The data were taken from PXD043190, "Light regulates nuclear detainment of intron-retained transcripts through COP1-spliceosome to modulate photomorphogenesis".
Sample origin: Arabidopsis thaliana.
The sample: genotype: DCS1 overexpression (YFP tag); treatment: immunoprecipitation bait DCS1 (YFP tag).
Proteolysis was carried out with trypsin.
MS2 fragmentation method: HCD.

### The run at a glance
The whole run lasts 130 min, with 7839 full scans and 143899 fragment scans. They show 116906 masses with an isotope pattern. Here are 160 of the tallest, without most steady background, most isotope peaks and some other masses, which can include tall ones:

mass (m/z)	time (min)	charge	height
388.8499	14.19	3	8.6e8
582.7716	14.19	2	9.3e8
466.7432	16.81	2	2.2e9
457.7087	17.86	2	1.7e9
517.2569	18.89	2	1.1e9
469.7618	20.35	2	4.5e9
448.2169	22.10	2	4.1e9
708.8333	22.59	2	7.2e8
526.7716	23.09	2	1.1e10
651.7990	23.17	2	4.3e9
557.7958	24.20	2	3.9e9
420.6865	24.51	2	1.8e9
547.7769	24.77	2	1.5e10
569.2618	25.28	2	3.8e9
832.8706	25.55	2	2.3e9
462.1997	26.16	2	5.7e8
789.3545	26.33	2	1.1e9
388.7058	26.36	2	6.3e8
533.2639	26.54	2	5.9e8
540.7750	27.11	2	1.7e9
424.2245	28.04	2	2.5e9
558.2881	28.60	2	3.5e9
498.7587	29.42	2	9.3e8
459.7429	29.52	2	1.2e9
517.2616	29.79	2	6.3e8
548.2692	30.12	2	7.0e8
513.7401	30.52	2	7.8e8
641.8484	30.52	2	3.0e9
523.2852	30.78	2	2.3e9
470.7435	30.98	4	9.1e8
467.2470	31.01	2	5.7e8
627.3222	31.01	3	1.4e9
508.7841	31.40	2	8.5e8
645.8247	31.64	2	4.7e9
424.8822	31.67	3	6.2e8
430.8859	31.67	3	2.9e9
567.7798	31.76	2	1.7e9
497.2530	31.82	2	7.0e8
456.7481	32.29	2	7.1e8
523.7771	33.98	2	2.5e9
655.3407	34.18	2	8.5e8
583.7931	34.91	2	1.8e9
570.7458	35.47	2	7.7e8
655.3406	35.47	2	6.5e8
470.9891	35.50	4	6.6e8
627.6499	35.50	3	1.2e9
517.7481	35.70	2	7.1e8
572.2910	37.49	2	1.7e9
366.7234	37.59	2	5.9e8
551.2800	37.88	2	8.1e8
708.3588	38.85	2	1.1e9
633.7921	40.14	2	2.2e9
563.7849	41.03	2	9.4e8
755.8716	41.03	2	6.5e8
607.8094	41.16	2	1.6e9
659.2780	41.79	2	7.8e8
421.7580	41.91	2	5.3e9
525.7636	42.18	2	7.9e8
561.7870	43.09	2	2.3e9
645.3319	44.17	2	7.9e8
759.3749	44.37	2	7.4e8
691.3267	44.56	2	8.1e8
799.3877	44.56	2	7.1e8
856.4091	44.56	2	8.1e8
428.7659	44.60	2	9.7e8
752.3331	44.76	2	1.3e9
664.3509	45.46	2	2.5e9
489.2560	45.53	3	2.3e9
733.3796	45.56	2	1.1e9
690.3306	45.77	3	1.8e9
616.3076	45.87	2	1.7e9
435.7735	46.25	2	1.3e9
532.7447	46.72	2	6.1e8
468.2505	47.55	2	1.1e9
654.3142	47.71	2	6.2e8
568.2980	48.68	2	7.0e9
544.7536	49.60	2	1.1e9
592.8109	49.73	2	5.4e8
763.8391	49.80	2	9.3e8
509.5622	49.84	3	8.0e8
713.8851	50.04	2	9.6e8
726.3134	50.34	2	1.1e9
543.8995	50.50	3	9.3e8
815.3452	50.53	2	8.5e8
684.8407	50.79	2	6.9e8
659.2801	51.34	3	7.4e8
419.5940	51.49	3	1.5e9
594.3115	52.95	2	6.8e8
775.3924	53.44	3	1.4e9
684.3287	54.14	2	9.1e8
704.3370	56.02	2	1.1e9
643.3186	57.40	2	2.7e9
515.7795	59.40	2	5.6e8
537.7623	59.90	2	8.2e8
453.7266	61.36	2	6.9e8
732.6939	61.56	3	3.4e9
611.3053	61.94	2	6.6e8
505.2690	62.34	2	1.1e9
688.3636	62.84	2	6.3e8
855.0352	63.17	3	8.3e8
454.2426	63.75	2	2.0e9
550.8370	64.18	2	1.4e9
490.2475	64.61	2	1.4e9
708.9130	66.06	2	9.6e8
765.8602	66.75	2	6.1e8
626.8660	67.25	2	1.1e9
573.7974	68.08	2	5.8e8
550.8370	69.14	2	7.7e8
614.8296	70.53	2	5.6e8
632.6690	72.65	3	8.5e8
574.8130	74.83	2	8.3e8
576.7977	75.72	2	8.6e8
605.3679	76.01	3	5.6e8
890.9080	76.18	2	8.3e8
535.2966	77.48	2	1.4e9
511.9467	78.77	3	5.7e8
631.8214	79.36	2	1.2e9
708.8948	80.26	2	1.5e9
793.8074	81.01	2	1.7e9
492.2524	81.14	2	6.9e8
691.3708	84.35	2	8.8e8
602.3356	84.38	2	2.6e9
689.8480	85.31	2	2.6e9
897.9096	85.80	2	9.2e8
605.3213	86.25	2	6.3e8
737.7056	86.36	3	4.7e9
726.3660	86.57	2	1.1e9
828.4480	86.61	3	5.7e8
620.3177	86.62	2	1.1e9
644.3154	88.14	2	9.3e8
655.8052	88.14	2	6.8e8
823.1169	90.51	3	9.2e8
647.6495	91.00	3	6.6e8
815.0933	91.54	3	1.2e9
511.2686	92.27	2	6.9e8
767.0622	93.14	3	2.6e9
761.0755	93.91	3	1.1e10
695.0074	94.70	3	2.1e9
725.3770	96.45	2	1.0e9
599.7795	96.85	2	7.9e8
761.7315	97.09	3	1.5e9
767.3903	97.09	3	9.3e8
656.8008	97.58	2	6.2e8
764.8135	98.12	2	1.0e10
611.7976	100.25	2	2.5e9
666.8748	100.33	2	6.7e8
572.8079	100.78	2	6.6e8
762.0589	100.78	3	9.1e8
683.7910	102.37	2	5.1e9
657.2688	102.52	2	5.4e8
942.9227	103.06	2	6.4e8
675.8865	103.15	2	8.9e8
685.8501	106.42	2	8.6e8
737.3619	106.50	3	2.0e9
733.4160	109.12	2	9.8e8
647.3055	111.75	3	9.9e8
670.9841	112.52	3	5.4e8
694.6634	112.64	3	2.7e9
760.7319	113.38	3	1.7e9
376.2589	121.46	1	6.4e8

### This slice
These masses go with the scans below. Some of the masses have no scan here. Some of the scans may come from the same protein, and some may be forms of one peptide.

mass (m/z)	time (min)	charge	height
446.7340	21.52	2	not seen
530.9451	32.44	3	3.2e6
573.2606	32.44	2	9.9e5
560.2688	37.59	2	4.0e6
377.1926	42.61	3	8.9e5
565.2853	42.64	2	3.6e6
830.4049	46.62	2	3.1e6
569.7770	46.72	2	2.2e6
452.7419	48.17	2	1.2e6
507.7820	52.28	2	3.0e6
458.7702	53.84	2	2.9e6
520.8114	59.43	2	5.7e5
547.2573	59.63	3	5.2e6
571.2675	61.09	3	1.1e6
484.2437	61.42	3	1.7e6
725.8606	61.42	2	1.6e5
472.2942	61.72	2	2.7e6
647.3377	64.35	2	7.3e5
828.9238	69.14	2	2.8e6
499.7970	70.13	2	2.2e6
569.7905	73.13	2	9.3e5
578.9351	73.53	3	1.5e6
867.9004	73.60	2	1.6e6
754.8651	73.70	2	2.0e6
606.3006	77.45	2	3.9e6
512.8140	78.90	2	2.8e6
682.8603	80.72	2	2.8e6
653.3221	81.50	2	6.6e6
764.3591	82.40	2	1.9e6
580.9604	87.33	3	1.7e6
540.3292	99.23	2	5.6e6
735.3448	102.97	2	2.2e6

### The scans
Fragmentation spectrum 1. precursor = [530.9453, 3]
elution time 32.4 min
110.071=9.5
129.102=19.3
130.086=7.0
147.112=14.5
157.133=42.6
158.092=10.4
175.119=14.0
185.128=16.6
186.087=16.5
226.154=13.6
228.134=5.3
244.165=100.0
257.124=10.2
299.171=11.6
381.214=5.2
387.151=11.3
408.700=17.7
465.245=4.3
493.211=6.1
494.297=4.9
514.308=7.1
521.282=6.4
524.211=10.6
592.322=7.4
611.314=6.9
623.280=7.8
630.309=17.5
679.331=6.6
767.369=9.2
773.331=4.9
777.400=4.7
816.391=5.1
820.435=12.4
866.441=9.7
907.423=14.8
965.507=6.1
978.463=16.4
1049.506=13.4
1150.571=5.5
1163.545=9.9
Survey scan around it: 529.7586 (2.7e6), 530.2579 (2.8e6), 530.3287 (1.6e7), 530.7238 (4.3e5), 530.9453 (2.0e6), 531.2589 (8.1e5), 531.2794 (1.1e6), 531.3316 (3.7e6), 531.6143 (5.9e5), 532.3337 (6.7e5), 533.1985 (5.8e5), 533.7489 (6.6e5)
Top candidate: ALNAAGQVVHPSSDPK
Confidence: 99%
Could also be: none in contention
Protein: FGGY carbohydrate kinase domain-containing protein (C24_LOCUS19723, A0A5S9XZF4)
Fragment ions: imm(H) at 110.07; y1-H2O at 129.10; y1-NH3 at 130.09; y1 at 147.11; a2 at 157.13; NA-CO internal at 158.09; b2 at 185.13; NA internal at 186.09; y2-H2O at 226.15; LN internal at 228.13; y2 at 244.17; NAA internal at 257.12; b3 at 299.17; PSSD internal at 387.15; b11-NH3++ at 521.28; y12++ at 611.31; y6 at 630.31; y7 at 767.37; y8 at 866.44; y9 at 965.51

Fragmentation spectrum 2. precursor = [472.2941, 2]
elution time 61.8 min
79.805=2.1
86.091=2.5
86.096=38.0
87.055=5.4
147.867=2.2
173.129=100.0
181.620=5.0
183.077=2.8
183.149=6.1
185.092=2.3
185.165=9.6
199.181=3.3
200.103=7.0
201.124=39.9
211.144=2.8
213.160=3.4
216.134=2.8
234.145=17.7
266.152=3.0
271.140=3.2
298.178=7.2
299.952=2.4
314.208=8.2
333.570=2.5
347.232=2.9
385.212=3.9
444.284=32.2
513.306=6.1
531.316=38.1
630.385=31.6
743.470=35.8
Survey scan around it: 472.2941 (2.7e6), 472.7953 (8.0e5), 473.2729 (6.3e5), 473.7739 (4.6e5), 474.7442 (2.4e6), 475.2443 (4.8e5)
Top candidate: SLLVSPISK
Confidence: 99%
Could also be: none in contention
Protein: Probable pre-mRNA-splicing factor ATP-dependent RNA helicase DEAH2 (At3g62310, Q9LZQ9) (or a close relative)
Fragment ions: imm(L/I) at 86.10; a2 at 173.13; PI-CO internal at 183.15; SP internal at 185.09; LV-CO internal at 185.17; b2 at 201.12; PI internal at 211.14; LV internal at 213.16; y2-H2O at 216.13; y2 at 234.15; SPI internal at 298.18; b3 at 314.21; y3 at 347.23; SPIS internal at 385.21; y4 at 444.28; y5-H2O at 513.31; y5 at 531.32; y6 at 630.39; y7 at 743.47

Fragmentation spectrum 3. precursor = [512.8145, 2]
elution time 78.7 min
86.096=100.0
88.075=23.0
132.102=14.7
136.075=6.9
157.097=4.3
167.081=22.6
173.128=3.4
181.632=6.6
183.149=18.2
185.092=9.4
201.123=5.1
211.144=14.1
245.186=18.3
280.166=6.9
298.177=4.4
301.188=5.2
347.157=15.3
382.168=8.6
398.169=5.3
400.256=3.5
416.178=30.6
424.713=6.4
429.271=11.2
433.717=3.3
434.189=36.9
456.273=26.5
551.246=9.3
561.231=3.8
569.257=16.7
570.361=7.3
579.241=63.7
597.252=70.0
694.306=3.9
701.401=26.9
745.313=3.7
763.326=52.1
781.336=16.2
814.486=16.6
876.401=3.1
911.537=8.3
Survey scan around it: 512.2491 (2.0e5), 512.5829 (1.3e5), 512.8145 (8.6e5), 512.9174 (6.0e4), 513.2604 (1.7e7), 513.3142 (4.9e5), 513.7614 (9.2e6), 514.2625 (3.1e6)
Top candidate: IPLMAVVGPK
Confidence: 99%
Could also be: none in contention
Protein: Threonine--tRNA ligase, chloroplastic/mitochondrial 2 (EMB2761, F4IFC5)
Fragment ions: imm(L/I) at 86.10; a2 at 183.15; b2 at 211.14; y3 at 301.19; y4 at 400.26; y9++ at 456.27; y6 at 570.36; y7 at 701.40; y8 at 814.49; y9 at 911.54

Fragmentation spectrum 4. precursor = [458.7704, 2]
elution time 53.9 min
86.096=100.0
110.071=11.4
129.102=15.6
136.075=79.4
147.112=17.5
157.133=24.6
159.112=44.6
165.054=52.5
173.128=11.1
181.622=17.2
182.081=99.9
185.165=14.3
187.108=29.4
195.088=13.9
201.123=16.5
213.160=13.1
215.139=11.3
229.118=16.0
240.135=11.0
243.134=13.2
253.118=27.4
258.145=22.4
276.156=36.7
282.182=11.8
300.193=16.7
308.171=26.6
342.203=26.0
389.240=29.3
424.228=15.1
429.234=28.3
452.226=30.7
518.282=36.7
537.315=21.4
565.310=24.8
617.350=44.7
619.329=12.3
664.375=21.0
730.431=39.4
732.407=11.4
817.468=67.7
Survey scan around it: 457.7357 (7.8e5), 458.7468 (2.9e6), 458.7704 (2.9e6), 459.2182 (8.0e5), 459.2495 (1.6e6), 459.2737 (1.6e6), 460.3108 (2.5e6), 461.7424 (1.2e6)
Top candidate: VSLVEIEK
Confidence: 99%
Could also be: none in contention
Protein: Cysteine--tRNA ligase 2, cytoplasmic (At5g38830, B3LFA4)
Fragment ions: imm(L/I) at 86.10; y1-H2O at 129.10; y1 at 147.11; a2 at 159.11; SL-CO internal at 173.13; LV-CO internal at 185.17; b2 at 187.11; SL internal at 201.12; LV internal at 213.16; EI-CO internal at 215.14; VE internal at 229.12; EI internal at 243.13; y2-H2O at 258.15; y2 at 276.16; b3-H2O at 282.18; b3 at 300.19; LVE internal at 342.20; y3 at 389.24; SLVE internal at 429.23; y4 at 518.28; y5 at 617.35; y6 at 730.43; y7 at 817.47

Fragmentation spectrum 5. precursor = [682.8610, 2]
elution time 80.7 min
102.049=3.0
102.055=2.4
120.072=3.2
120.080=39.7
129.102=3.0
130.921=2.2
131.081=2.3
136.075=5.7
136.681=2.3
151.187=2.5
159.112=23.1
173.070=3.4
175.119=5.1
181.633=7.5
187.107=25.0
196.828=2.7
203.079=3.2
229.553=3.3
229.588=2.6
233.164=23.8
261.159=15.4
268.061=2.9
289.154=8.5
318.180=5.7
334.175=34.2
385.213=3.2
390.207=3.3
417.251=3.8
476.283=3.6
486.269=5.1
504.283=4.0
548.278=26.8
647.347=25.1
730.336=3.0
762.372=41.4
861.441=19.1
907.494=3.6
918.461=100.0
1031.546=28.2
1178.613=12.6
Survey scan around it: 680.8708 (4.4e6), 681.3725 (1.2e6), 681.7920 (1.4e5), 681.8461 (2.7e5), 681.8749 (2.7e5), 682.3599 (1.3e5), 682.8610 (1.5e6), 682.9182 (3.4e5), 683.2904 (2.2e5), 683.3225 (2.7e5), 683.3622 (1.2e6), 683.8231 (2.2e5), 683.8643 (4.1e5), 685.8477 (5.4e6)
Top candidate: SVFLGVDVGTGSAR
Confidence: 99%
Could also be: none in contention
Protein: FGGY carbohydrate kinase domain-containing protein (C24_LOCUS19723, A0A5S9XZF4)
Fragment ions: imm(F) at 120.08; a2 at 159.11; y1 at 175.12; b2 at 187.11; FL-CO internal at 233.16; FL internal at 261.16; FLG internal at 318.18; b3 at 334.18; y4 at 390.21; VFLG internal at 417.25; a5 at 476.28; b5-H2O at 486.27; b5 at 504.28; y6 at 548.28; y7 at 647.35; y8 at 762.37; y9 at 861.44; y10 at 918.46; y11 at 1031.55; y12 at 1178.61

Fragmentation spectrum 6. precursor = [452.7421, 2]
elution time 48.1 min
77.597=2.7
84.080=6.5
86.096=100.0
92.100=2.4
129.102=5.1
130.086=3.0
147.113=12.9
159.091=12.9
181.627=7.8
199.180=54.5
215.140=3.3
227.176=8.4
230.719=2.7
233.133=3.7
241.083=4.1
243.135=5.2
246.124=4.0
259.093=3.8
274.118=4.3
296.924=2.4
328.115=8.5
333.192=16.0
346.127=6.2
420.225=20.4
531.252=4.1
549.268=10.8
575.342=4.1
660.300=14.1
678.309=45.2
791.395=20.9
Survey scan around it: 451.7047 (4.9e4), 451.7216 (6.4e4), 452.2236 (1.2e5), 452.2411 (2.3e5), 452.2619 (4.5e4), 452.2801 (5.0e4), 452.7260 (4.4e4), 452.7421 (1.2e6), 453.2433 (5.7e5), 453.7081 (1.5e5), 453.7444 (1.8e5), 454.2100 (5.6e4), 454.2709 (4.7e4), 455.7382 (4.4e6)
Top candidate: IIEESWK
Confidence: 80%
Could also be: LLEESWK 15%
Mass alone cannot separate the I and L versions.
Protein: Threonine--tRNA ligase, chloroplastic/mitochondrial 2 (EMB2761, F4IFC5) (or a close relative)
Fragment ions, taking the likeliest candidate: imm(K-NH3) at 84.08; imm(L/I) at 86.10; y1-H2O at 129.10; y1-NH3 at 130.09; y1 at 147.11; imm(W) at 159.09; a2 at 199.18; IE-CO internal at 215.14; b2 at 227.18; EE-H2O internal at 241.08; IE internal at 243.14; SW-CO internal at 246.12; EE internal at 259.09; SW internal at 274.12; EES-H2O internal at 328.12; y2 at 333.19; EES internal at 346.13; y3 at 420.23; y4-H2O at 531.25; y4 at 549.27; y5-H2O at 660.30; y5 at 678.31; y6 at 791.40

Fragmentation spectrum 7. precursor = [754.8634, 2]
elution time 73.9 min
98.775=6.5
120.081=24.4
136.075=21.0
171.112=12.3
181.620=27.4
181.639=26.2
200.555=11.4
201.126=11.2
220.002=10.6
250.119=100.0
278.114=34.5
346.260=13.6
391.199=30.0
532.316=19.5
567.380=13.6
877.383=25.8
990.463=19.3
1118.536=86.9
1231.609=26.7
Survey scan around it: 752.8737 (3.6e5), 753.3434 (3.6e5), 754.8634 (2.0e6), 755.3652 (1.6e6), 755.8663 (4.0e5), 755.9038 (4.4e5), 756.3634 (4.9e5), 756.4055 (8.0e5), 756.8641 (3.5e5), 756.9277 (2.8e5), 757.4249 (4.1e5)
Top candidate: NYLGALDDDGNLTK
Confidence: 90%
Could also be: none in contention
Protein: Probable pre-mRNA-splicing factor ATP-dependent RNA helicase DEAH2 (At3g62310, Q9LZQ9)
Fragment ions: imm(Y) at 136.08; LG internal at 171.11; a2 at 250.12; b2 at 278.11; b3 at 391.20; y5 at 532.32; y8 at 877.38; y9 at 990.46; y11 at 1118.54; y12 at 1231.61

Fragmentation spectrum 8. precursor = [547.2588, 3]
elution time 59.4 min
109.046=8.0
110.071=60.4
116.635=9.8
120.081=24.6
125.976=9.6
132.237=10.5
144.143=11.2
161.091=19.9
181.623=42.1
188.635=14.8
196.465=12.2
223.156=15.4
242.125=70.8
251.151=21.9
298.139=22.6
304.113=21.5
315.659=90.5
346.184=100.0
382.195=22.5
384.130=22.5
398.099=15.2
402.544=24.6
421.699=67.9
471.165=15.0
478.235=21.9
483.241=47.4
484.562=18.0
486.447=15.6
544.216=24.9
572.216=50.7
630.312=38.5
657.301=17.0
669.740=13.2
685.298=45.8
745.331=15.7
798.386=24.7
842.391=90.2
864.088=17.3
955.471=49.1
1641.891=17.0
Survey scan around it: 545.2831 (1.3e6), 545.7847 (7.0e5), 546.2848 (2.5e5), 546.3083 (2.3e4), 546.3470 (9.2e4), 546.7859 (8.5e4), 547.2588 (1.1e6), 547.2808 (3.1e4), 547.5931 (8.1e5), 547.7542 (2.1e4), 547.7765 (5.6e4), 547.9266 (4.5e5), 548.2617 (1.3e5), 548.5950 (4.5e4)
Top candidate: TSDMHILPDFHGNR
Confidence: 99%
Could also be: none in contention
Protein: FGGY carbohydrate kinase domain-containing protein (C24_LOCUS19723, A0A5S9XZF4)
Fragment ions: imm(H) at 110.07; imm(F) at 120.08; a2 at 161.09; HI-CO internal at 223.16; y4++ at 242.13; HI internal at 251.15; b3 at 304.11; y5++ at 315.66; y3 at 346.18; y7++ at 421.70; SDMH internal at 471.17; y8++ at 478.24; y4 at 483.24; a5 at 544.22; b5 at 572.22; y5 at 630.31; a6 at 657.30; b6 at 685.30; y6 at 745.33; b7 at 798.39; y7 at 842.39; y8 at 955.47

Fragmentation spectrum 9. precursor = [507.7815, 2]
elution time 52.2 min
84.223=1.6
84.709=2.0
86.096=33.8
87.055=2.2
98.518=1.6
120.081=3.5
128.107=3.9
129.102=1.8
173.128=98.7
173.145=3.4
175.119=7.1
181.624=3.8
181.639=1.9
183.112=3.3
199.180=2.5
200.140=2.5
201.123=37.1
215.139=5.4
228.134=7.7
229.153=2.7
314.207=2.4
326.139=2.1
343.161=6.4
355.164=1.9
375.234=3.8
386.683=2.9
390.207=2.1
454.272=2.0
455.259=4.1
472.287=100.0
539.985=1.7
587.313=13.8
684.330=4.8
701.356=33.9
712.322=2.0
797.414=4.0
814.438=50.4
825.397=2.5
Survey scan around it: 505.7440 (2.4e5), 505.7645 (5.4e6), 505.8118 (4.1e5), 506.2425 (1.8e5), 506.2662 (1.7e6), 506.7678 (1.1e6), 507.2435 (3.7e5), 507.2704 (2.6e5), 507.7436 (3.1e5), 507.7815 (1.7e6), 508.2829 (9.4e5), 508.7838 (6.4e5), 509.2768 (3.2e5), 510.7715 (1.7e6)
Top candidate: LSLNDPVTR
Confidence: 99%
Could also be: none in contention
Protein: Uncharacterized protein (AXX17_ATUG03410, A0A178U5S5)
Fragment ions: imm(L/I) at 86.10; imm(N) at 87.06; a2 at 173.13; y1 at 175.12; b2-H2O at 183.11; b2 at 201.12; y4-NH3++ at 228.13; b3 at 314.21; LND internal at 343.16; y3 at 375.23; y4-H2O at 454.27; y4-NH3 at 455.26; y4 at 472.29; y5 at 587.31; y6-NH3 at 684.33; y6 at 701.36; y7-NH3 at 797.41; y7 at 814.44

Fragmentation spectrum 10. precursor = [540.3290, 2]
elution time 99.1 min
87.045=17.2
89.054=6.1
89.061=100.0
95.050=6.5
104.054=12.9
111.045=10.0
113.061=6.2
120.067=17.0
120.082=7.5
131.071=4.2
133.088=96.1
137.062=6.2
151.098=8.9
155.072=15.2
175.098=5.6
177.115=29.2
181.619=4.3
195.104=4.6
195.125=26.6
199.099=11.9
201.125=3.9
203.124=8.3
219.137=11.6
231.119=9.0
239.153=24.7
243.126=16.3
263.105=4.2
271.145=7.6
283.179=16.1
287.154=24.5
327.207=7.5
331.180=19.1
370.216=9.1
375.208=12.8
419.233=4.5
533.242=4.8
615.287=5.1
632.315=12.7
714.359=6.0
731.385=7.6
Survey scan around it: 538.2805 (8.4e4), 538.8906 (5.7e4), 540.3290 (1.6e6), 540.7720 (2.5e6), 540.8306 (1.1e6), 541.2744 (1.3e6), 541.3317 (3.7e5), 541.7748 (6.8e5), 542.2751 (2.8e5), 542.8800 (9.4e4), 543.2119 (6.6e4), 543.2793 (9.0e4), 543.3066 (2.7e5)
Top candidate: unknown

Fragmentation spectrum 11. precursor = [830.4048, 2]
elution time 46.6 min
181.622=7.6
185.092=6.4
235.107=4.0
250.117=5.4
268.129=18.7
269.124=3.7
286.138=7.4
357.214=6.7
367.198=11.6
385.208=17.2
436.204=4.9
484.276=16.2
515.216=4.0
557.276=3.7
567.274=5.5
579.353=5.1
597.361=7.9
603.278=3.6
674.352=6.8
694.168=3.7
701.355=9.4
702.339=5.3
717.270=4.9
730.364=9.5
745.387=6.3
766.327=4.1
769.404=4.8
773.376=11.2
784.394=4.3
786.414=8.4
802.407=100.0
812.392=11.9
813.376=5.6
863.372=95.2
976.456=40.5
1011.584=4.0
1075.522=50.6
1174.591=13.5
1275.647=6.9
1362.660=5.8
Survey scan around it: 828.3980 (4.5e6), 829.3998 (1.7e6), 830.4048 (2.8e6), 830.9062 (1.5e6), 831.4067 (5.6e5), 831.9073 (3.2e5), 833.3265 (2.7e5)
Top candidate: AEPSTVVLPSNESSDK
Confidence: 99%
Could also be: none in contention
Protein: Threonine--tRNA ligase, chloroplastic/mitochondrial 2 (EMB2761, F4IFC5)
Fragment ions: PS internal at 185.09; PST-H2O internal at 268.13; PST internal at 286.14; PSTV internal at 385.21; y4 at 436.20; PSTVV internal at 484.28; b6-H2O at 567.27; PSTVVL internal at 597.36; y14++ at 730.36; y8 at 863.37; y9 at 976.46; y10 at 1075.52; y11 at 1174.59; y12 at 1275.65; y13 at 1362.66

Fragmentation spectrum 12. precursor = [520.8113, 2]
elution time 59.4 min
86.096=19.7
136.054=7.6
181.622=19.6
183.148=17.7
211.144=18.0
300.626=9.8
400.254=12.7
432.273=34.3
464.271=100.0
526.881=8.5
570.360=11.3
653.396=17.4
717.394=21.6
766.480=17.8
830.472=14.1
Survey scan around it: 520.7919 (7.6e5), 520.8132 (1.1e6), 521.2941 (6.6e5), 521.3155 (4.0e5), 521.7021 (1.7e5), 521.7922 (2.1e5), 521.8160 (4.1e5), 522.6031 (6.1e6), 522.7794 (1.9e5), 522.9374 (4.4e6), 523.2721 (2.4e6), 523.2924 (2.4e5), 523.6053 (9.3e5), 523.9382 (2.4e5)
Relative to scan 3, the neutral mass is about 15.99 Da heavier. The peaks in common include scan 3's b2, y4 and y6. Moved by the same mass, divided by the ion's charge: that scan's y7 to 717.39, y8 to 830.47, y9++ to 464.27.
Top candidate: IPLM[+15.9949]AVVGPK
Confidence: 99%
Could also be: none in contention
Protein: Threonine--tRNA ligase, chloroplastic/mitochondrial 2 (EMB2761, F4IFC5)
Fragment ions: imm(L/I) at 86.10; a2 at 183.15; b2 at 211.14; y4 at 400.25; y9-CH4SO++ at 432.27; y9++ at 464.27; y6 at 570.36; y7-CH4SO at 653.40; y7 at 717.39; y8-CH4SO at 766.48; y8 at 830.47

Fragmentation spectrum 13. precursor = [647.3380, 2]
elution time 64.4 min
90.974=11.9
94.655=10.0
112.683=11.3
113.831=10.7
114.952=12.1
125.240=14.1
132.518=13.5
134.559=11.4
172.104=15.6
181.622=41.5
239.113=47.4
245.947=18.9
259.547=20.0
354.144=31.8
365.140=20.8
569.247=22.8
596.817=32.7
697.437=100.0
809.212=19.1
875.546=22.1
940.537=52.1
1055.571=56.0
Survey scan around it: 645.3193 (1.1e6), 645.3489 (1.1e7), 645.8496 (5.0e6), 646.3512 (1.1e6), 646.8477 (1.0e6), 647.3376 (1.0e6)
Top candidate: THDGWPLGVGVR
Confidence: 90%
Could also be: none in contention
Protein: Glutamyl-tRNA reductase-binding protein, chloroplastic (GLUTRBP, Q9LU39)
Fragment ions: b2 at 239.11; b3 at 354.14; y11++ at 596.82; y7 at 697.44; y9 at 940.54; y10 at 1055.57

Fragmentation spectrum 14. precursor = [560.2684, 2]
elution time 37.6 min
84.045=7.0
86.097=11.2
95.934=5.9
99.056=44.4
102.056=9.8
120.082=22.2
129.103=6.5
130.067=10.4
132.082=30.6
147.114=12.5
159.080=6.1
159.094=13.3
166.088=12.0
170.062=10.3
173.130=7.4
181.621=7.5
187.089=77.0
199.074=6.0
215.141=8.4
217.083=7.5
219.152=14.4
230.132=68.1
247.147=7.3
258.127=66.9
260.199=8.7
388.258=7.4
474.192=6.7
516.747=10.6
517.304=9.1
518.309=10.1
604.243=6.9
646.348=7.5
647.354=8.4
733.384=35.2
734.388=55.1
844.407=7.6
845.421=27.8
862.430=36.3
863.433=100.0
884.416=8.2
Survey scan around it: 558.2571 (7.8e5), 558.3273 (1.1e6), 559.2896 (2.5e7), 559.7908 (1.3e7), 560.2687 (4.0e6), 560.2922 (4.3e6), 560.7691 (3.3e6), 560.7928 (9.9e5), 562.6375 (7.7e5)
Top candidate: AWESEEQLK
Confidence: 99%
Could also be: none in contention
Protein: Threonine--tRNA ligase, chloroplastic/mitochondrial 2 (EMB2761, F4IFC5)
Fragment ions: imm(E-H2O) at 84.05; imm(L/I) at 86.10; imm(E) at 102.06; y1-H2O at 129.10; y1 at 147.11; imm(W) at 159.09; a2 at 230.13; b2 at 258.13; y2 at 260.20; y3 at 388.26; SEEQ internal at 474.19; y4 at 517.30; y5 at 646.35; y6 at 733.38; y7-H2O at 844.41; y7 at 862.43

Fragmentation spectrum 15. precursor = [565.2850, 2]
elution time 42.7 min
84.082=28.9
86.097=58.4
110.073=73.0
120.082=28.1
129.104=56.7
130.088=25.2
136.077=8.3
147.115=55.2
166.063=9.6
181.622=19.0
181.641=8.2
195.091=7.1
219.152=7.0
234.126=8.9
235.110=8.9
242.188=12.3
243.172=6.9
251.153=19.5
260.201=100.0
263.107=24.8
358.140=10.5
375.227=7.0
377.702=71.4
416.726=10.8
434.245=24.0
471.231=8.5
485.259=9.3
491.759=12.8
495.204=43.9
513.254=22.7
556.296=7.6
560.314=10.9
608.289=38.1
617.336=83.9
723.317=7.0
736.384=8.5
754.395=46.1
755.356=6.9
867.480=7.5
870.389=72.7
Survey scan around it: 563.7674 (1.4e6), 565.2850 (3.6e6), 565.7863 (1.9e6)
Top candidate: FDIHGGGADLK
Confidence: 99%
Could also be: none in contention
Protein: Cysteine--tRNA ligase 2, cytoplasmic (At5g38830, B3LFA4) (or a close relative)
Fragment ions: imm(K-NH3) at 84.08; imm(L/I) at 86.10; imm(H) at 110.07; imm(F) at 120.08; y1-H2O at 129.10; y1-NH3 at 130.09; y1 at 147.12; HG internal at 195.09; a2 at 235.11; y2-H2O at 242.19; y2-NH3 at 243.17; IH internal at 251.15; y2 at 260.20; b2 at 263.11; y3 at 375.23; y8++ at 377.70; y9++ at 434.25; a4 at 485.26; y10++ at 491.76; b4 at 513.25; y6 at 560.31; y7 at 617.34; y8-H2O at 736.38; y8 at 754.40; b8 at 755.36; y9 at 867.48; b9 at 870.39

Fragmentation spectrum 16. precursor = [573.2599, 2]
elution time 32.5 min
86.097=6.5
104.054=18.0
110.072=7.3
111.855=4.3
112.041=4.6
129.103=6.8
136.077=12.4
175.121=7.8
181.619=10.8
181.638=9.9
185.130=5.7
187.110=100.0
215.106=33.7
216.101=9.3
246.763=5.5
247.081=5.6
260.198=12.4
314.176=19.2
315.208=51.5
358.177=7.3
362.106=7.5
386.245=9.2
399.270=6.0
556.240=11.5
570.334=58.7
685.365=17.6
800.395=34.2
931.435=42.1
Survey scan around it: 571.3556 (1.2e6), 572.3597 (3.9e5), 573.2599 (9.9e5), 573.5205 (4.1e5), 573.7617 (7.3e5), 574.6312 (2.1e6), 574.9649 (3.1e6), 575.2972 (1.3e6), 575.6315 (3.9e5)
Top candidate: DVMDDPSAPAK
Confidence: 99%
Could also be: none in contention
Protein: Probable pre-mRNA-splicing factor ATP-dependent RNA helicase DEAH2 (At3g62310, Q9LZQ9)
Fragment ions: imm(M) at 104.05; y1-H2O at 129.10; a2 at 187.11; b2 at 215.11; MD internal at 247.08; y3 at 315.21; MDD internal at 362.11; y4 at 386.25; y6 at 570.33; y7 at 685.37; y8 at 800.40; y9 at 931.44

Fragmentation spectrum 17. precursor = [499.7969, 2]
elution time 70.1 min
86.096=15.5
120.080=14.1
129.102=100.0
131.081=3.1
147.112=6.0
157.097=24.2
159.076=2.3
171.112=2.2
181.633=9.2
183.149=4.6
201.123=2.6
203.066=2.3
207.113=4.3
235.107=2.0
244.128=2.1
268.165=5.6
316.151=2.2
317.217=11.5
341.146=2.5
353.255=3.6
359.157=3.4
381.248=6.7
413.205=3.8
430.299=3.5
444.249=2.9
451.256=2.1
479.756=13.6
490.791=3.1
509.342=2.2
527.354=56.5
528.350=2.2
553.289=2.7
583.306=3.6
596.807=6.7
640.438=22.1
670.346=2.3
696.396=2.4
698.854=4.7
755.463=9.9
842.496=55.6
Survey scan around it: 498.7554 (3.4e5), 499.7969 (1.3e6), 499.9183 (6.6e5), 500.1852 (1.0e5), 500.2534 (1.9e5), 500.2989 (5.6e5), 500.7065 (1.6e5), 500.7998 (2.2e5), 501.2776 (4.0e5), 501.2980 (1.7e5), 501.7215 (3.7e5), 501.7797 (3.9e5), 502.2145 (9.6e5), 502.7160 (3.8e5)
Top candidate: GVSDIPIGLK
Confidence: 99%
Could also be: none in contention
Protein: Dynamin-related protein 3B (DRP3B, Q8LFT2)
Fragment ions: imm(L/I) at 86.10; a2 at 129.10; y1 at 147.11; b2 at 157.10; IG internal at 171.11; SD internal at 203.07; b3 at 244.13; PIG internal at 268.17; SDI internal at 316.15; y3 at 317.22; b4-H2O at 341.15; b4 at 359.16; IPIG internal at 381.25; SDIP internal at 413.21; y4 at 430.30; precursor-H2O++ at 490.79; y5 at 527.35; y6 at 640.44; y7 at 755.46; y8 at 842.50

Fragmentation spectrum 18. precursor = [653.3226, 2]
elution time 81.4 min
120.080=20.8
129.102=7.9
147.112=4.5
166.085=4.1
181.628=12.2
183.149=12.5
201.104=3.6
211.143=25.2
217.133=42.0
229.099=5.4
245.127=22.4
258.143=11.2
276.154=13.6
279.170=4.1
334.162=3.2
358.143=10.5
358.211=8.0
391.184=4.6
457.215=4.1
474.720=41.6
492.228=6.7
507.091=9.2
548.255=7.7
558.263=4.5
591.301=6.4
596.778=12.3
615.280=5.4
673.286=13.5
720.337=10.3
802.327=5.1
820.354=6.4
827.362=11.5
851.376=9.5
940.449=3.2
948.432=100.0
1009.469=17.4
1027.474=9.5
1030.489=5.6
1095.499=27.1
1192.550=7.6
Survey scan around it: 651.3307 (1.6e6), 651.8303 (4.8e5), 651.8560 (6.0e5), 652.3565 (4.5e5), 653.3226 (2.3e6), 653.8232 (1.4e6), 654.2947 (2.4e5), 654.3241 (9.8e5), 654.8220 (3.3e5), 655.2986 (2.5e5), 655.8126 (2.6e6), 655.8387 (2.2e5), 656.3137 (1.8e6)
Top candidate: IPFPMEVTDEK
Confidence: 99%
Could also be: none in contention
Protein: Glutamyl-tRNA reductase-binding protein, chloroplastic (GLUTRBP, Q9LU39)
Fragment ions: imm(F) at 120.08; y1-H2O at 129.10; y1 at 147.11; a2 at 183.15; PM-CO internal at 201.10; b2 at 211.14; PF-CO internal at 217.13; PM internal at 229.10; PF internal at 245.13; y2-H2O at 258.14; y2 at 276.15; PME internal at 358.14; b3 at 358.21; y3 at 391.18; y8++ at 474.72; y4 at 492.23; y9++ at 548.26; y5 at 591.30; y10++ at 596.78; PMEVTD internal at 673.29; y6 at 720.34; y7 at 851.38; y8 at 948.43; b9 at 1030.49; y9 at 1095.50; y10 at 1192.55

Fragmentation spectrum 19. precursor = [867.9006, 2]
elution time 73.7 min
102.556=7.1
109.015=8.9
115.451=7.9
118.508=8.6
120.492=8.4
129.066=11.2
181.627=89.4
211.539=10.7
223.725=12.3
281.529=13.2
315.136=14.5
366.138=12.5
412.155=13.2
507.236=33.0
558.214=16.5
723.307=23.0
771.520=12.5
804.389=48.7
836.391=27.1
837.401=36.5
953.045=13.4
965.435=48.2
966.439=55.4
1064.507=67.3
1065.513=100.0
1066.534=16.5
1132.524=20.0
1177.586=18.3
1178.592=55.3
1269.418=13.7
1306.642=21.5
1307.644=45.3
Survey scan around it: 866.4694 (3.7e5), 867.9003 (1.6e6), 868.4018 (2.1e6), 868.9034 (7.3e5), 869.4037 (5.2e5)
Top candidate: AGDGQEIVELTDSNMR
Confidence: 99%
Could also be: none in contention
Protein: Methionine S-methyltransferase (MMT1, Q9LTB2)
Fragment ions: b2 at 129.07; y4 at 507.24; b6 at 558.21; y6 at 723.31; y7 at 836.39; y8 at 965.44; y8 iso1 at 966.44; y9 at 1064.51; y10 at 1177.59; y11 at 1306.64

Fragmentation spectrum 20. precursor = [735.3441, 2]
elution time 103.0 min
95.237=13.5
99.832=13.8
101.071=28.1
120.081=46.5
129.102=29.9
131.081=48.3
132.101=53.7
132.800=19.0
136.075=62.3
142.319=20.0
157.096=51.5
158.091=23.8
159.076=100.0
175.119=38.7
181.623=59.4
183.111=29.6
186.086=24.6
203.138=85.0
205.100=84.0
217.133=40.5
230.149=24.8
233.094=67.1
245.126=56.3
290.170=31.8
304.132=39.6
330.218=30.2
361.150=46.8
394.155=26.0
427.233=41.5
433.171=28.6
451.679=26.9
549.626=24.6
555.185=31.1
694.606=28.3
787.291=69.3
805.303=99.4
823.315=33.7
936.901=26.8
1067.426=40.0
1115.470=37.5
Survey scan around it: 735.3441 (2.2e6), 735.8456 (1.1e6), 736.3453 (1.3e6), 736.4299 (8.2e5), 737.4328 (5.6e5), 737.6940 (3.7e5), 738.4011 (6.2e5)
Top candidate: TMAEDTSSPFISAL
Confidence: 99%
Could also be: none in contention
Protein: FGGY carbohydrate kinase domain-containing protein (C24_LOCUS19723, A0A5S9XZF4)
Fragment ions: imm(F) at 120.08; y1 at 132.10; y2 at 203.14; a2 at 205.10; b2 at 233.09; y3 at 290.17; b3 at 304.13; b4 at 433.17; b8-H2O at 805.30; b8 at 823.32; b10 at 1067.43

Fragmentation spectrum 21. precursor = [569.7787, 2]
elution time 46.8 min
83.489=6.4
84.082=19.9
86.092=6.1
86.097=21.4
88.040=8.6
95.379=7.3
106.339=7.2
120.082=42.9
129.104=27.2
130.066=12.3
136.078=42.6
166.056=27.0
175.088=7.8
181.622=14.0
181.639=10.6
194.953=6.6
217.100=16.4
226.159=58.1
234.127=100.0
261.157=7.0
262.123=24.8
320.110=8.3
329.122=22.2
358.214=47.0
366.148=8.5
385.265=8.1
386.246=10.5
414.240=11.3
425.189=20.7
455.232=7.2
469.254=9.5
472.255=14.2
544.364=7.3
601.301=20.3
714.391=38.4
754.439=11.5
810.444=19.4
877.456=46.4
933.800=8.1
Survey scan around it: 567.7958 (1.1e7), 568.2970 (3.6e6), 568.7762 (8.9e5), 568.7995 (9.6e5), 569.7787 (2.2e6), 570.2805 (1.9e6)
Top candidate: NFYLENPKN
Confidence: 99%
Could also be: none in contention
Protein: T19F6.7 protein (T19F6.7, O22978)
Fragment ions: imm(K-NH3) at 84.08; imm(L/I) at 86.10; imm(F) at 120.08; imm(Y) at 136.08; PK internal at 226.16; a2 at 234.13; y2 at 261.16; b2 at 262.12; y3 at 358.21; b3 at 425.19; y4-NH3 at 455.23; y4 at 472.26; y5 at 601.30; y6 at 714.39; y7 at 877.46

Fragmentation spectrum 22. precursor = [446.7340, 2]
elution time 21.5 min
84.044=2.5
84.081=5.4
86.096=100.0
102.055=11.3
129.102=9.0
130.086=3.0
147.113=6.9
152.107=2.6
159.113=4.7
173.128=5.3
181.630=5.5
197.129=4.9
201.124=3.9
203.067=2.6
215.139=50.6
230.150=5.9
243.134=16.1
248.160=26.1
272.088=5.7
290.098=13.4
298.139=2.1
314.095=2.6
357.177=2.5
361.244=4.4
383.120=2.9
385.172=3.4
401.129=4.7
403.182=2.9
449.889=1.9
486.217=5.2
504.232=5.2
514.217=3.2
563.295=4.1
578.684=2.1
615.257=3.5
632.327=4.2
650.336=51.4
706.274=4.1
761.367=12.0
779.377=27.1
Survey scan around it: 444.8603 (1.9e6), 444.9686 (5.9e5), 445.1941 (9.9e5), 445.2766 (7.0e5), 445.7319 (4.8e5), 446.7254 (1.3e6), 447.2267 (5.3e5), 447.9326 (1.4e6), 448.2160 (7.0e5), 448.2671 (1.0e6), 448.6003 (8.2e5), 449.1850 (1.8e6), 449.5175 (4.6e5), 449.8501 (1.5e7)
Top candidate: LESDSLTK
Confidence: 95%
Could also be: none in contention
Protein: FGGY carbohydrate kinase domain-containing protein (C24_LOCUS19723, A0A5S9XZF4)
Fragment ions: imm(E-H2O) at 84.04; imm(K-NH3) at 84.08; imm(L/I) at 86.10; imm(E) at 102.06; y1-H2O at 129.10; y1-NH3 at 130.09; y1 at 147.11; SL-CO internal at 173.13; SL internal at 201.12; SD internal at 203.07; a2 at 215.14; y2-H2O at 230.15; b2 at 243.13; y2 at 248.16; SDS-H2O internal at 272.09; SDS internal at 290.10; y3 at 361.24; SDSL internal at 403.18; b5-H2O at 514.22; y6-H2O at 632.33; y6 at 650.34; y7-H2O at 761.37; y7 at 779.38

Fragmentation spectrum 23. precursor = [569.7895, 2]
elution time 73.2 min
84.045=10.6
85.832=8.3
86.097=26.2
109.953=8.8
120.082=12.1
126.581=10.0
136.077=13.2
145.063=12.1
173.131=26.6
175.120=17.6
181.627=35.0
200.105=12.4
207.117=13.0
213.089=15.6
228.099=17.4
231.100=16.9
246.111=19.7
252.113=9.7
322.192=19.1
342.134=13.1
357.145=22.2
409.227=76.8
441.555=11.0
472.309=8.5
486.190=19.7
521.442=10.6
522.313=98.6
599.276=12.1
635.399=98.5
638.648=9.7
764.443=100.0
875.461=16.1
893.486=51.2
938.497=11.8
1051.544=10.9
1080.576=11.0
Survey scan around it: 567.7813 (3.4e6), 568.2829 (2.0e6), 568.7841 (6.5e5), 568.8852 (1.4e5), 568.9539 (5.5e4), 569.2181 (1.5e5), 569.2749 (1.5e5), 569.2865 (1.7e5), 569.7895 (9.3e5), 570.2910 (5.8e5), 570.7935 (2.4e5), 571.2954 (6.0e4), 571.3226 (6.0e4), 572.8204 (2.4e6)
Top candidate: SGTEELLSFR
Confidence: 99%
Could also be: none in contention
Protein: Uncharacterized protein (C24_LOCUS13025, A0A5S9XD64)
Fragment ions: imm(E-H2O) at 84.05; imm(L/I) at 86.10; imm(F) at 120.08; b2 at 145.06; y1 at 175.12; TE-H2O internal at 213.09; b3-H2O at 228.10; TE internal at 231.10; b3 at 246.11; y2 at 322.19; b4-H2O at 357.15; y3 at 409.23; b5-H2O at 486.19; y4 at 522.31; b6-H2O at 599.28; y5 at 635.40; y6 at 764.44; y7 at 893.49; y9 at 1051.54

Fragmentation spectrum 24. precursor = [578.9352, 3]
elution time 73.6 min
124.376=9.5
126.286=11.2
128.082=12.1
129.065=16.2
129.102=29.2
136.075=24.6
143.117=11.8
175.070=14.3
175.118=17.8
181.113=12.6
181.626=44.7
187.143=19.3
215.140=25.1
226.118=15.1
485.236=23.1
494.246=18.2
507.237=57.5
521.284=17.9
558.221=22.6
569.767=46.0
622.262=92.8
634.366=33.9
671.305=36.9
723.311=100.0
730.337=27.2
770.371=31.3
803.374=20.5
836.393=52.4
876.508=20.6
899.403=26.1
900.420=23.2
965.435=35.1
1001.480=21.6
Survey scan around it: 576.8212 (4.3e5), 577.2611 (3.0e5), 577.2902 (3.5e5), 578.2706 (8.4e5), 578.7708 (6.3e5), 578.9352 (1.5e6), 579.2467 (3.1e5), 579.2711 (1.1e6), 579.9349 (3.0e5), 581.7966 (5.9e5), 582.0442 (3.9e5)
Same neutral mass as scan 19, in a different charge state and at about the same time. Shared peaks include scan 19's b2, b6, y4, y6, y7 and y8.
Top candidate: AGDGQEIVELTDSNMR
Confidence: 99%
Could also be: none in contention
Protein: Methionine S-methyltransferase (MMT1, Q9LTB2)
Fragment ions: b2 at 129.07; y1 at 175.12; LT-CO internal at 187.14; LT internal at 215.14; y4 at 507.24; b6 at 558.22; y5 at 622.26; b7 at 671.31; y6 at 723.31; b8 at 770.37; y7 at 836.39; b9 at 899.40; y8 at 965.44

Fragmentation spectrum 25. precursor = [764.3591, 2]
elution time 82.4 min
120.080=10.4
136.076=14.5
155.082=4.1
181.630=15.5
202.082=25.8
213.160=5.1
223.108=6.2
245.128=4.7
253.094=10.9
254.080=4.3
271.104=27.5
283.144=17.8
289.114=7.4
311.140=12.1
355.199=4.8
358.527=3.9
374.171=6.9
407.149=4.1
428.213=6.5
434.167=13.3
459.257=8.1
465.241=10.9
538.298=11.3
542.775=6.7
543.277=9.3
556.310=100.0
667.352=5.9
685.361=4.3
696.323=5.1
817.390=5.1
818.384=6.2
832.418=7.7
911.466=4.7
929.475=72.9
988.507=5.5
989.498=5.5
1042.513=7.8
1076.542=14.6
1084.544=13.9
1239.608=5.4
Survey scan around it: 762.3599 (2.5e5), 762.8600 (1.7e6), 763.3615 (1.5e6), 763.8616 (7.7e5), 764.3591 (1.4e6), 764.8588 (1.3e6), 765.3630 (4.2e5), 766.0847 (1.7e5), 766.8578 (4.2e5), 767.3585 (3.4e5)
Top candidate: NSSYFPFEPPAGSK
Confidence: 99%
Could also be: none in contention
Protein: Methionine S-methyltransferase (MMT1, Q9LTB2)
Fragment ions: imm(F) at 120.08; imm(Y) at 136.08; b2 at 202.08; FP internal at 245.13; b3-H2O at 271.10; YF-CO internal at 283.14; b3 at 289.11; YF internal at 311.14; PFE internal at 374.17; b4-H2O at 434.17; y5 at 459.26; y9++ at 465.24; y6-H2O at 538.30; y6 at 556.31; y8 at 832.42; y9-H2O at 911.47; y9 at 929.48; y10 at 1076.54; y11 at 1239.61

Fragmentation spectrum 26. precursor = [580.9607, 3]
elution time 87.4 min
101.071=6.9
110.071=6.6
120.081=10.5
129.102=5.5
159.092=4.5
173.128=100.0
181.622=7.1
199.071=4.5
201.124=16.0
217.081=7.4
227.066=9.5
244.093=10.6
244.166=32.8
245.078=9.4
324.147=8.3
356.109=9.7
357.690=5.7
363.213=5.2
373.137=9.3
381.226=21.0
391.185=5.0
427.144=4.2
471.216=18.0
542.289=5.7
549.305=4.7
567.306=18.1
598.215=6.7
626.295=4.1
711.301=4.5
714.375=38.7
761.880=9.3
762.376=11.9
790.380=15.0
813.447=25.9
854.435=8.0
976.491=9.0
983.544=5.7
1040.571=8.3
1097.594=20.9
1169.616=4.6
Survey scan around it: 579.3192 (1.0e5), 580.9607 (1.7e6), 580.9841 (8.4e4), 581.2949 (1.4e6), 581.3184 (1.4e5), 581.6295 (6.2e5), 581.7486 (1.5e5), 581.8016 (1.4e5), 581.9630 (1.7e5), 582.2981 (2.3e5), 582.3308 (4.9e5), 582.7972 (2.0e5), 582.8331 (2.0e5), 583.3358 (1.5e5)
Top candidate: SIQDEAGGGLVFWHPK
Confidence: 99%
Could also be: none in contention
Protein: Threonine--tRNA ligase, chloroplastic/mitochondrial 2 (EMB2761, F4IFC5)
Fragment ions: imm(Q) at 101.07; imm(H) at 110.07; imm(F) at 120.08; y1-H2O at 129.10; imm(W) at 159.09; a2 at 173.13; b2 at 201.12; DE-CO internal at 217.08; DE-H2O internal at 227.07; QD internal at 244.09; y2 at 244.17; DE internal at 245.08; WH internal at 324.15; y5++ at 357.69; y3-H2O at 363.21; QDE internal at 373.14; y3 at 381.23; FWH internal at 471.22; y10++ at 549.31; y4 at 567.31; y5 at 714.38; y14-H2O++ at 761.88; y14-NH3++ at 762.38; y6 at 813.45; y8 at 983.54; y9 at 1040.57; y10 at 1097.59

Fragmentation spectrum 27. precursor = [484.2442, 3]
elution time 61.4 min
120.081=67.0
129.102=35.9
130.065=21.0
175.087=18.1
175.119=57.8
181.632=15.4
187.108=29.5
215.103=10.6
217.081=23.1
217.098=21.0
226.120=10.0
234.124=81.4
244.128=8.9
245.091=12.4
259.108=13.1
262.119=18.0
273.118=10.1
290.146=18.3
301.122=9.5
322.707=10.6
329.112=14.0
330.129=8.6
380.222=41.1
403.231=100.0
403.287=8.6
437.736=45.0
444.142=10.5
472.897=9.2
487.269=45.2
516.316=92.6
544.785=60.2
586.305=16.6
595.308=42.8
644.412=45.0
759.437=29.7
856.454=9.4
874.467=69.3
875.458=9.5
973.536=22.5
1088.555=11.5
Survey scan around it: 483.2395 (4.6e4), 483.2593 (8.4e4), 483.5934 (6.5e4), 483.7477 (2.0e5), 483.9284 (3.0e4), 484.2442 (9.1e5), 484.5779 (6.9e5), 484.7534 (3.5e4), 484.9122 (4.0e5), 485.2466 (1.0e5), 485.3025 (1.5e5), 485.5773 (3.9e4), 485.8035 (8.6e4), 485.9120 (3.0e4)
Top candidate: NFTDVDDKIIDR
Confidence: 99%
Could also be: none in contention
Protein: Cysteine--tRNA ligase 2, cytoplasmic (At5g38830, B3LFA4)
Fragment ions: imm(F) at 120.08; y1 at 175.12; DV-CO internal at 187.11; DV internal at 215.10; TD internal at 217.08; a2 at 234.12; DK internal at 244.13; b2-NH3 at 245.09; b2 at 262.12; y2-NH3 at 273.12; y2 at 290.15; y5++ at 322.71; DVD internal at 330.13; y6++ at 380.22; y3 at 403.23; y7++ at 437.74; y8++ at 487.27; y4 at 516.32; y9++ at 544.79; y10-H2O++ at 586.31; y10++ at 595.31; y5 at 644.41; y6 at 759.44; y7-H2O at 856.45; y7 at 874.47; y8 at 973.54; y9 at 1088.56

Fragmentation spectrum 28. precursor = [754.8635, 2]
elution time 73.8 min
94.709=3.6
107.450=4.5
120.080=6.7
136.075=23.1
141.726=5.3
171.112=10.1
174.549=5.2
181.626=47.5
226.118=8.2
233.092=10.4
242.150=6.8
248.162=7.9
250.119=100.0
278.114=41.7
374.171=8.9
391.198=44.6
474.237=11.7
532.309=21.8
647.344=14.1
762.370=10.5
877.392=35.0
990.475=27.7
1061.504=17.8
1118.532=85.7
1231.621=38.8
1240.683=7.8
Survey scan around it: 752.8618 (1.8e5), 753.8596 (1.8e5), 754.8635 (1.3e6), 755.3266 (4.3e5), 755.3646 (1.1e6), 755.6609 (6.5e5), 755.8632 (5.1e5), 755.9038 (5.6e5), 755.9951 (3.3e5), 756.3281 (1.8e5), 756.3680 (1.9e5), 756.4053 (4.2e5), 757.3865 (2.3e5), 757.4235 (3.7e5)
Same precursor as scan 7 and at about the same time. Shared peaks include scan 7's b2, b3, y5, y8, y9, y11 and y12.
Top candidate: NYLGALDDDGNLTK
Confidence: 99%
Could also be: none in contention
Protein: Probable pre-mRNA-splicing factor ATP-dependent RNA helicase DEAH2 (At3g62310, Q9LZQ9)
Fragment ions: imm(Y) at 136.08; LG internal at 171.11; LGA internal at 242.15; y2 at 248.16; a2 at 250.12; b2 at 278.11; b3-NH3 at 374.17; b3 at 391.20; y5 at 532.31; y6 at 647.34; y7 at 762.37; y8 at 877.39; y9 at 990.48; y10 at 1061.50; y11 at 1118.53; y12 at 1231.62

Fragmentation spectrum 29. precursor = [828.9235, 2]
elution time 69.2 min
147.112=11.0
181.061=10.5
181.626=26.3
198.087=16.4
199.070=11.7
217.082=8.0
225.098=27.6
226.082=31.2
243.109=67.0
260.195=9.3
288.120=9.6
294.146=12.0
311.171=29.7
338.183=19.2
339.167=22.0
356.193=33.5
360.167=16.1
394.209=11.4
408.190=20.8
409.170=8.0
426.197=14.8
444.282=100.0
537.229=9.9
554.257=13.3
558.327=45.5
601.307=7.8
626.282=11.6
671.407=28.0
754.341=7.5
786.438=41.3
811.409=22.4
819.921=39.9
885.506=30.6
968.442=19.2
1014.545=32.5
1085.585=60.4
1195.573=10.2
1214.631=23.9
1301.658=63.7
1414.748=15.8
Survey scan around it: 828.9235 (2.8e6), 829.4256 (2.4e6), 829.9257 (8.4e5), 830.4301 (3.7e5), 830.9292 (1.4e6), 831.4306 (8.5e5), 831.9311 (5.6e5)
Top candidate: QNISEAEVDINPSIK
Confidence: 99%
Could also be: none in contention
Protein: Methionine S-methyltransferase (MMT1, Q9LTB2)
Fragment ions: y1 at 147.11; SE-H2O internal at 199.07; SE internal at 217.08; b2-H2O at 225.10; b2-NH3 at 226.08; b2 at 243.11; y2 at 260.20; SEA internal at 288.12; b3-H2O at 338.18; b3-NH3 at 339.17; b3 at 356.19; b4-NH3 at 426.20; y4 at 444.28; b5-H2O at 554.26; y5 at 558.33; b6-NH3 at 626.28; y6 at 671.41; b7-H2O at 754.34; y7 at 786.44; precursor-H2O++ at 819.92; y8 at 885.51; b9-H2O at 968.44; y9 at 1014.55; y10 at 1085.59; b11-H2O at 1195.57; y11 at 1214.63; y12 at 1301.66; y13 at 1414.75

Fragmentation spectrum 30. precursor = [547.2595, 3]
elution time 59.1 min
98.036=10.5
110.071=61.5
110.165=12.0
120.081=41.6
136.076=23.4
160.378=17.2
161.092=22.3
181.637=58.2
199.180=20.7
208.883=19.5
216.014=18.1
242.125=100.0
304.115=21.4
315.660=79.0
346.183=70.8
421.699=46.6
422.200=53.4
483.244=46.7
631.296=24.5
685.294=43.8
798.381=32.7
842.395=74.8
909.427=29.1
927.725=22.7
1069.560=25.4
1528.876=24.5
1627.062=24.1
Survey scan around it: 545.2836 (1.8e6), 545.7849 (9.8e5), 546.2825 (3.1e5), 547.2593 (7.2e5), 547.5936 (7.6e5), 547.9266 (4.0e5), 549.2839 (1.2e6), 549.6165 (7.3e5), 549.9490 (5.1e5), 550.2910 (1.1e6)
The same precursor as scan 8 and at about the same time. Shared peaks include that scan's b6, b7, y3, y4, y4++, y5++, y7 and y7++.
Top candidate: TSDMHILPDFHGNR
Confidence: 90%
Could also be: none in contention
Protein: FGGY carbohydrate kinase domain-containing protein (C24_LOCUS19723, A0A5S9XZF4)
Fragment ions: imm(H) at 110.07; imm(F) at 120.08; a2 at 161.09; y4++ at 242.13; b3 at 304.12; y5++ at 315.66; y3 at 346.18; y7++ at 421.70; y4 at 483.24; b6 at 685.29; b7 at 798.38; y7 at 842.40

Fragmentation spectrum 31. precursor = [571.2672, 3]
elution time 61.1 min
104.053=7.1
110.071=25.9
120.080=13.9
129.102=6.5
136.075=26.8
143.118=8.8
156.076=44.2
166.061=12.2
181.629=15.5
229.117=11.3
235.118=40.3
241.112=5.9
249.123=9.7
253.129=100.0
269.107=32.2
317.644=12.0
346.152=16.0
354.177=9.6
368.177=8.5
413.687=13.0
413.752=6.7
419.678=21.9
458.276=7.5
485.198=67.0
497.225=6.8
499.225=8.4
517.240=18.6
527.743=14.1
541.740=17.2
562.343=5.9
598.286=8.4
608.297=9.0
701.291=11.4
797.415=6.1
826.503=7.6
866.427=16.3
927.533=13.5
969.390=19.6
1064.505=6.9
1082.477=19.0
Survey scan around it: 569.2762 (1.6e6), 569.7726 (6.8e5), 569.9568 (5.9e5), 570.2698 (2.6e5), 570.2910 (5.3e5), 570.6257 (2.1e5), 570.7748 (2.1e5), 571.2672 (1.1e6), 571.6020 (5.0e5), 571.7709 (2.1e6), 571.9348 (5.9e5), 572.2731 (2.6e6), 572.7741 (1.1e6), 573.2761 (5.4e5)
Top candidate: MHVEHGYDLIYTPH
Confidence: 99%
Could also be: none in contention
Protein: Threonine--tRNA ligase, chloroplastic/mitochondrial 2 (EMB2761, F4IFC5)
Fragment ions: imm(M) at 104.05; imm(H) at 110.07; imm(Y) at 136.08; y1 at 156.08; VE internal at 229.12; y2-H2O at 235.12; a2 at 241.11; y2 at 253.13; b2 at 269.11; b5++ at 317.64; b6++ at 346.15; y3 at 354.18; b3 at 368.18; b8++ at 485.20; b4 at 497.23; y4-H2O at 499.23; y4 at 517.24; b9++ at 541.74; b10++ at 598.29; y10++ at 608.30; b8 at 969.39; b9 at 1082.48

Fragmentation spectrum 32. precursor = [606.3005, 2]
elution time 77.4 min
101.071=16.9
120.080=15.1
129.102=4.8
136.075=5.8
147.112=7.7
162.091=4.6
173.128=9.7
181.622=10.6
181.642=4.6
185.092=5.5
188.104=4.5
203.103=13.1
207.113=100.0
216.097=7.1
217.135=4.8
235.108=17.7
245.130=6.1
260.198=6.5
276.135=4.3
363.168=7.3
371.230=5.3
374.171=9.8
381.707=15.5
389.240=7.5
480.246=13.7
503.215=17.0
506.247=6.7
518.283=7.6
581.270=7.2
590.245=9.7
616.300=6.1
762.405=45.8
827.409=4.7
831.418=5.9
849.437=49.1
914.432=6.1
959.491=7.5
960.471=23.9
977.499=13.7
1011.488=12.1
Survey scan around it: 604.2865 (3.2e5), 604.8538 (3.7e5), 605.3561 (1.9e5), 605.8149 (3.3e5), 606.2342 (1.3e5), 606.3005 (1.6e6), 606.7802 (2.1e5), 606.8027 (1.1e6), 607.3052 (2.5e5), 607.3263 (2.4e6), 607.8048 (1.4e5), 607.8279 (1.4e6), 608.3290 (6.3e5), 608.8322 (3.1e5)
Top candidate: SFQSPFEEIK
Confidence: 99%
Could also be: none in contention
Protein: Cullin-associated NEDD8-dissociated protein 1 (CAND1, Q8L5Y6)
Fragment ions: imm(Q) at 101.07; imm(F) at 120.08; y1-H2O at 129.10; y1 at 147.11; SP internal at 185.09; QS-CO internal at 188.10; a2 at 207.11; QS internal at 216.10; PF-CO internal at 217.14; b2 at 235.11; PF internal at 245.13; y2 at 260.20; FQ internal at 276.14; b3 at 363.17; y3-H2O at 371.23; PFE internal at 374.17; y6++ at 381.71; y3 at 389.24; y8-H2O++ at 480.25; PFEE internal at 503.22; y4 at 518.28; PFEEI internal at 616.30; y6 at 762.41; y7 at 849.44; y8-H2O at 959.49; y8-NH3 at 960.47; y8 at 977.50

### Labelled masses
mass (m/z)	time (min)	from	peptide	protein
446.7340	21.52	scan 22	LESDSLTK	FGGY carbohydrate kinase domain-containing protein (A0A5S9XZF4)
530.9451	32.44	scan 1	ALNAAGQVVHPSSDPK	FGGY carbohydrate kinase domain-containing protein (A0A5S9XZF4)
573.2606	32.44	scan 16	DVMDDPSAPAK	At3g62310
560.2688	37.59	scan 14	AWESEEQLK	EMB2761
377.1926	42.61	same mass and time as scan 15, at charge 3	FDIHGGGADLK	At5g38830 (or a close relative)
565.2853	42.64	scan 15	FDIHGGGADLK	At5g38830 (or a close relative)
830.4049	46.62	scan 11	AEPSTVVLPSNESSDK	EMB2761
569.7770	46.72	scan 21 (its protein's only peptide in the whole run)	NFYLENPKN	T19F6.7 (rests on one peptide)
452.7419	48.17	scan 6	IIEESWK (I or L uncertain)	EMB2761 (or a close relative)
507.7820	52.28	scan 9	LSLNDPVTR	Uncharacterized protein (A0A178U5S5)
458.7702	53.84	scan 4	VSLVEIEK	At5g38830
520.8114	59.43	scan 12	IPLM[+15.9949]AVVGPK	EMB2761
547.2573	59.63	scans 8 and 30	TSDMHILPDFHGNR	FGGY carbohydrate kinase domain-containing protein (A0A5S9XZF4)
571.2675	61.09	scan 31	MHVEHGYDLIYTPH	EMB2761
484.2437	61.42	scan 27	NFTDVDDKIIDR	At5g38830
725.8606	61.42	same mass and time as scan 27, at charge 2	NFTDVDDKIIDR	At5g38830
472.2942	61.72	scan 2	SLLVSPISK	At3g62310 (or a close relative)
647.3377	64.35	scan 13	THDGWPLGVGVR	GLUTRBP
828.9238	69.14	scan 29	QNISEAEVDINPSIK	MMT1
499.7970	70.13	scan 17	GVSDIPIGLK	DRP3B
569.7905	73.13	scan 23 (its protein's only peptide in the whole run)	SGTEELLSFR	Uncharacterized protein (A0A5S9XD64) (rests on one peptide)
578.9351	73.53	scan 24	AGDGQEIVELTDSNMR	MMT1
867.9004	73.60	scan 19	AGDGQEIVELTDSNMR	MMT1
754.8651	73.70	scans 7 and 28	NYLGALDDDGNLTK	At3g62310
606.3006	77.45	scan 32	SFQSPFEEIK	CAND1
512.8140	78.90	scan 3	IPLMAVVGPK	EMB2761
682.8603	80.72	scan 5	SVFLGVDVGTGSAR	FGGY carbohydrate kinase domain-containing protein (A0A5S9XZF4)
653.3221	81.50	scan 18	IPFPMEVTDEK	GLUTRBP
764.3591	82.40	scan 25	NSSYFPFEPPAGSK	MMT1
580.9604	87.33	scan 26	SIQDEAGGGLVFWHPK	EMB2761
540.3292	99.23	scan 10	unassigned	-
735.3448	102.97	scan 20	TMAEDTSSPFISAL	FGGY carbohydrate kinase domain-containing protein (A0A5S9XZF4)

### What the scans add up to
- Scans 1, 5, 8, 20, 22 and 30: 5 peptides of FGGY carbohydrate kinase domain-containing protein (C24_LOCUS19723, A0A5S9XZF4). These scans cover residues 13-26, 292-299, 393-420 and 533-548 of its 579 residues.
- Scans 2, 7, 16 and 28: 3 peptides of Probable pre-mRNA-splicing factor ATP-dependent RNA helicase DEAH2 (At3g62310, Q9LZQ9). These scans cover residues 13-23, 382-390 and 471-484 of its 726 residues. 1 of the peptides could also come from a close relative.
- Scans 3, 6, 11, 12, 14, 26 and 31: 6 peptides of Threonine--tRNA ligase, chloroplastic/mitochondrial 2 (EMB2761, F4IFC5). These scans cover residues 63-78, 233-241, 266-281, 288-294, 296-309 and 602-611 of its 650 residues. 1 of the peptides could also come from a close relative.
- Scans 4, 15 and 27: 3 peptides of Cysteine--tRNA ligase 2, cytoplasmic (At5g38830, B3LFA4). These scans cover residues 72-83, 226-236 and 411-418 of its 511 residues. 1 of the peptides could also come from a close relative.
- Scans 13 and 18: 2 peptides of Glutamyl-tRNA reductase-binding protein, chloroplastic (GLUTRBP, Q9LU39). These scans cover residues 81-92 and 261-271 of its 317 residues.
- Scans 19, 24, 25 and 29: 3 peptides of Methionine S-methyltransferase (MMT1, Q9LTB2). These scans cover residues 412-425, 721-735 and 1006-1021 of its 1071 residues.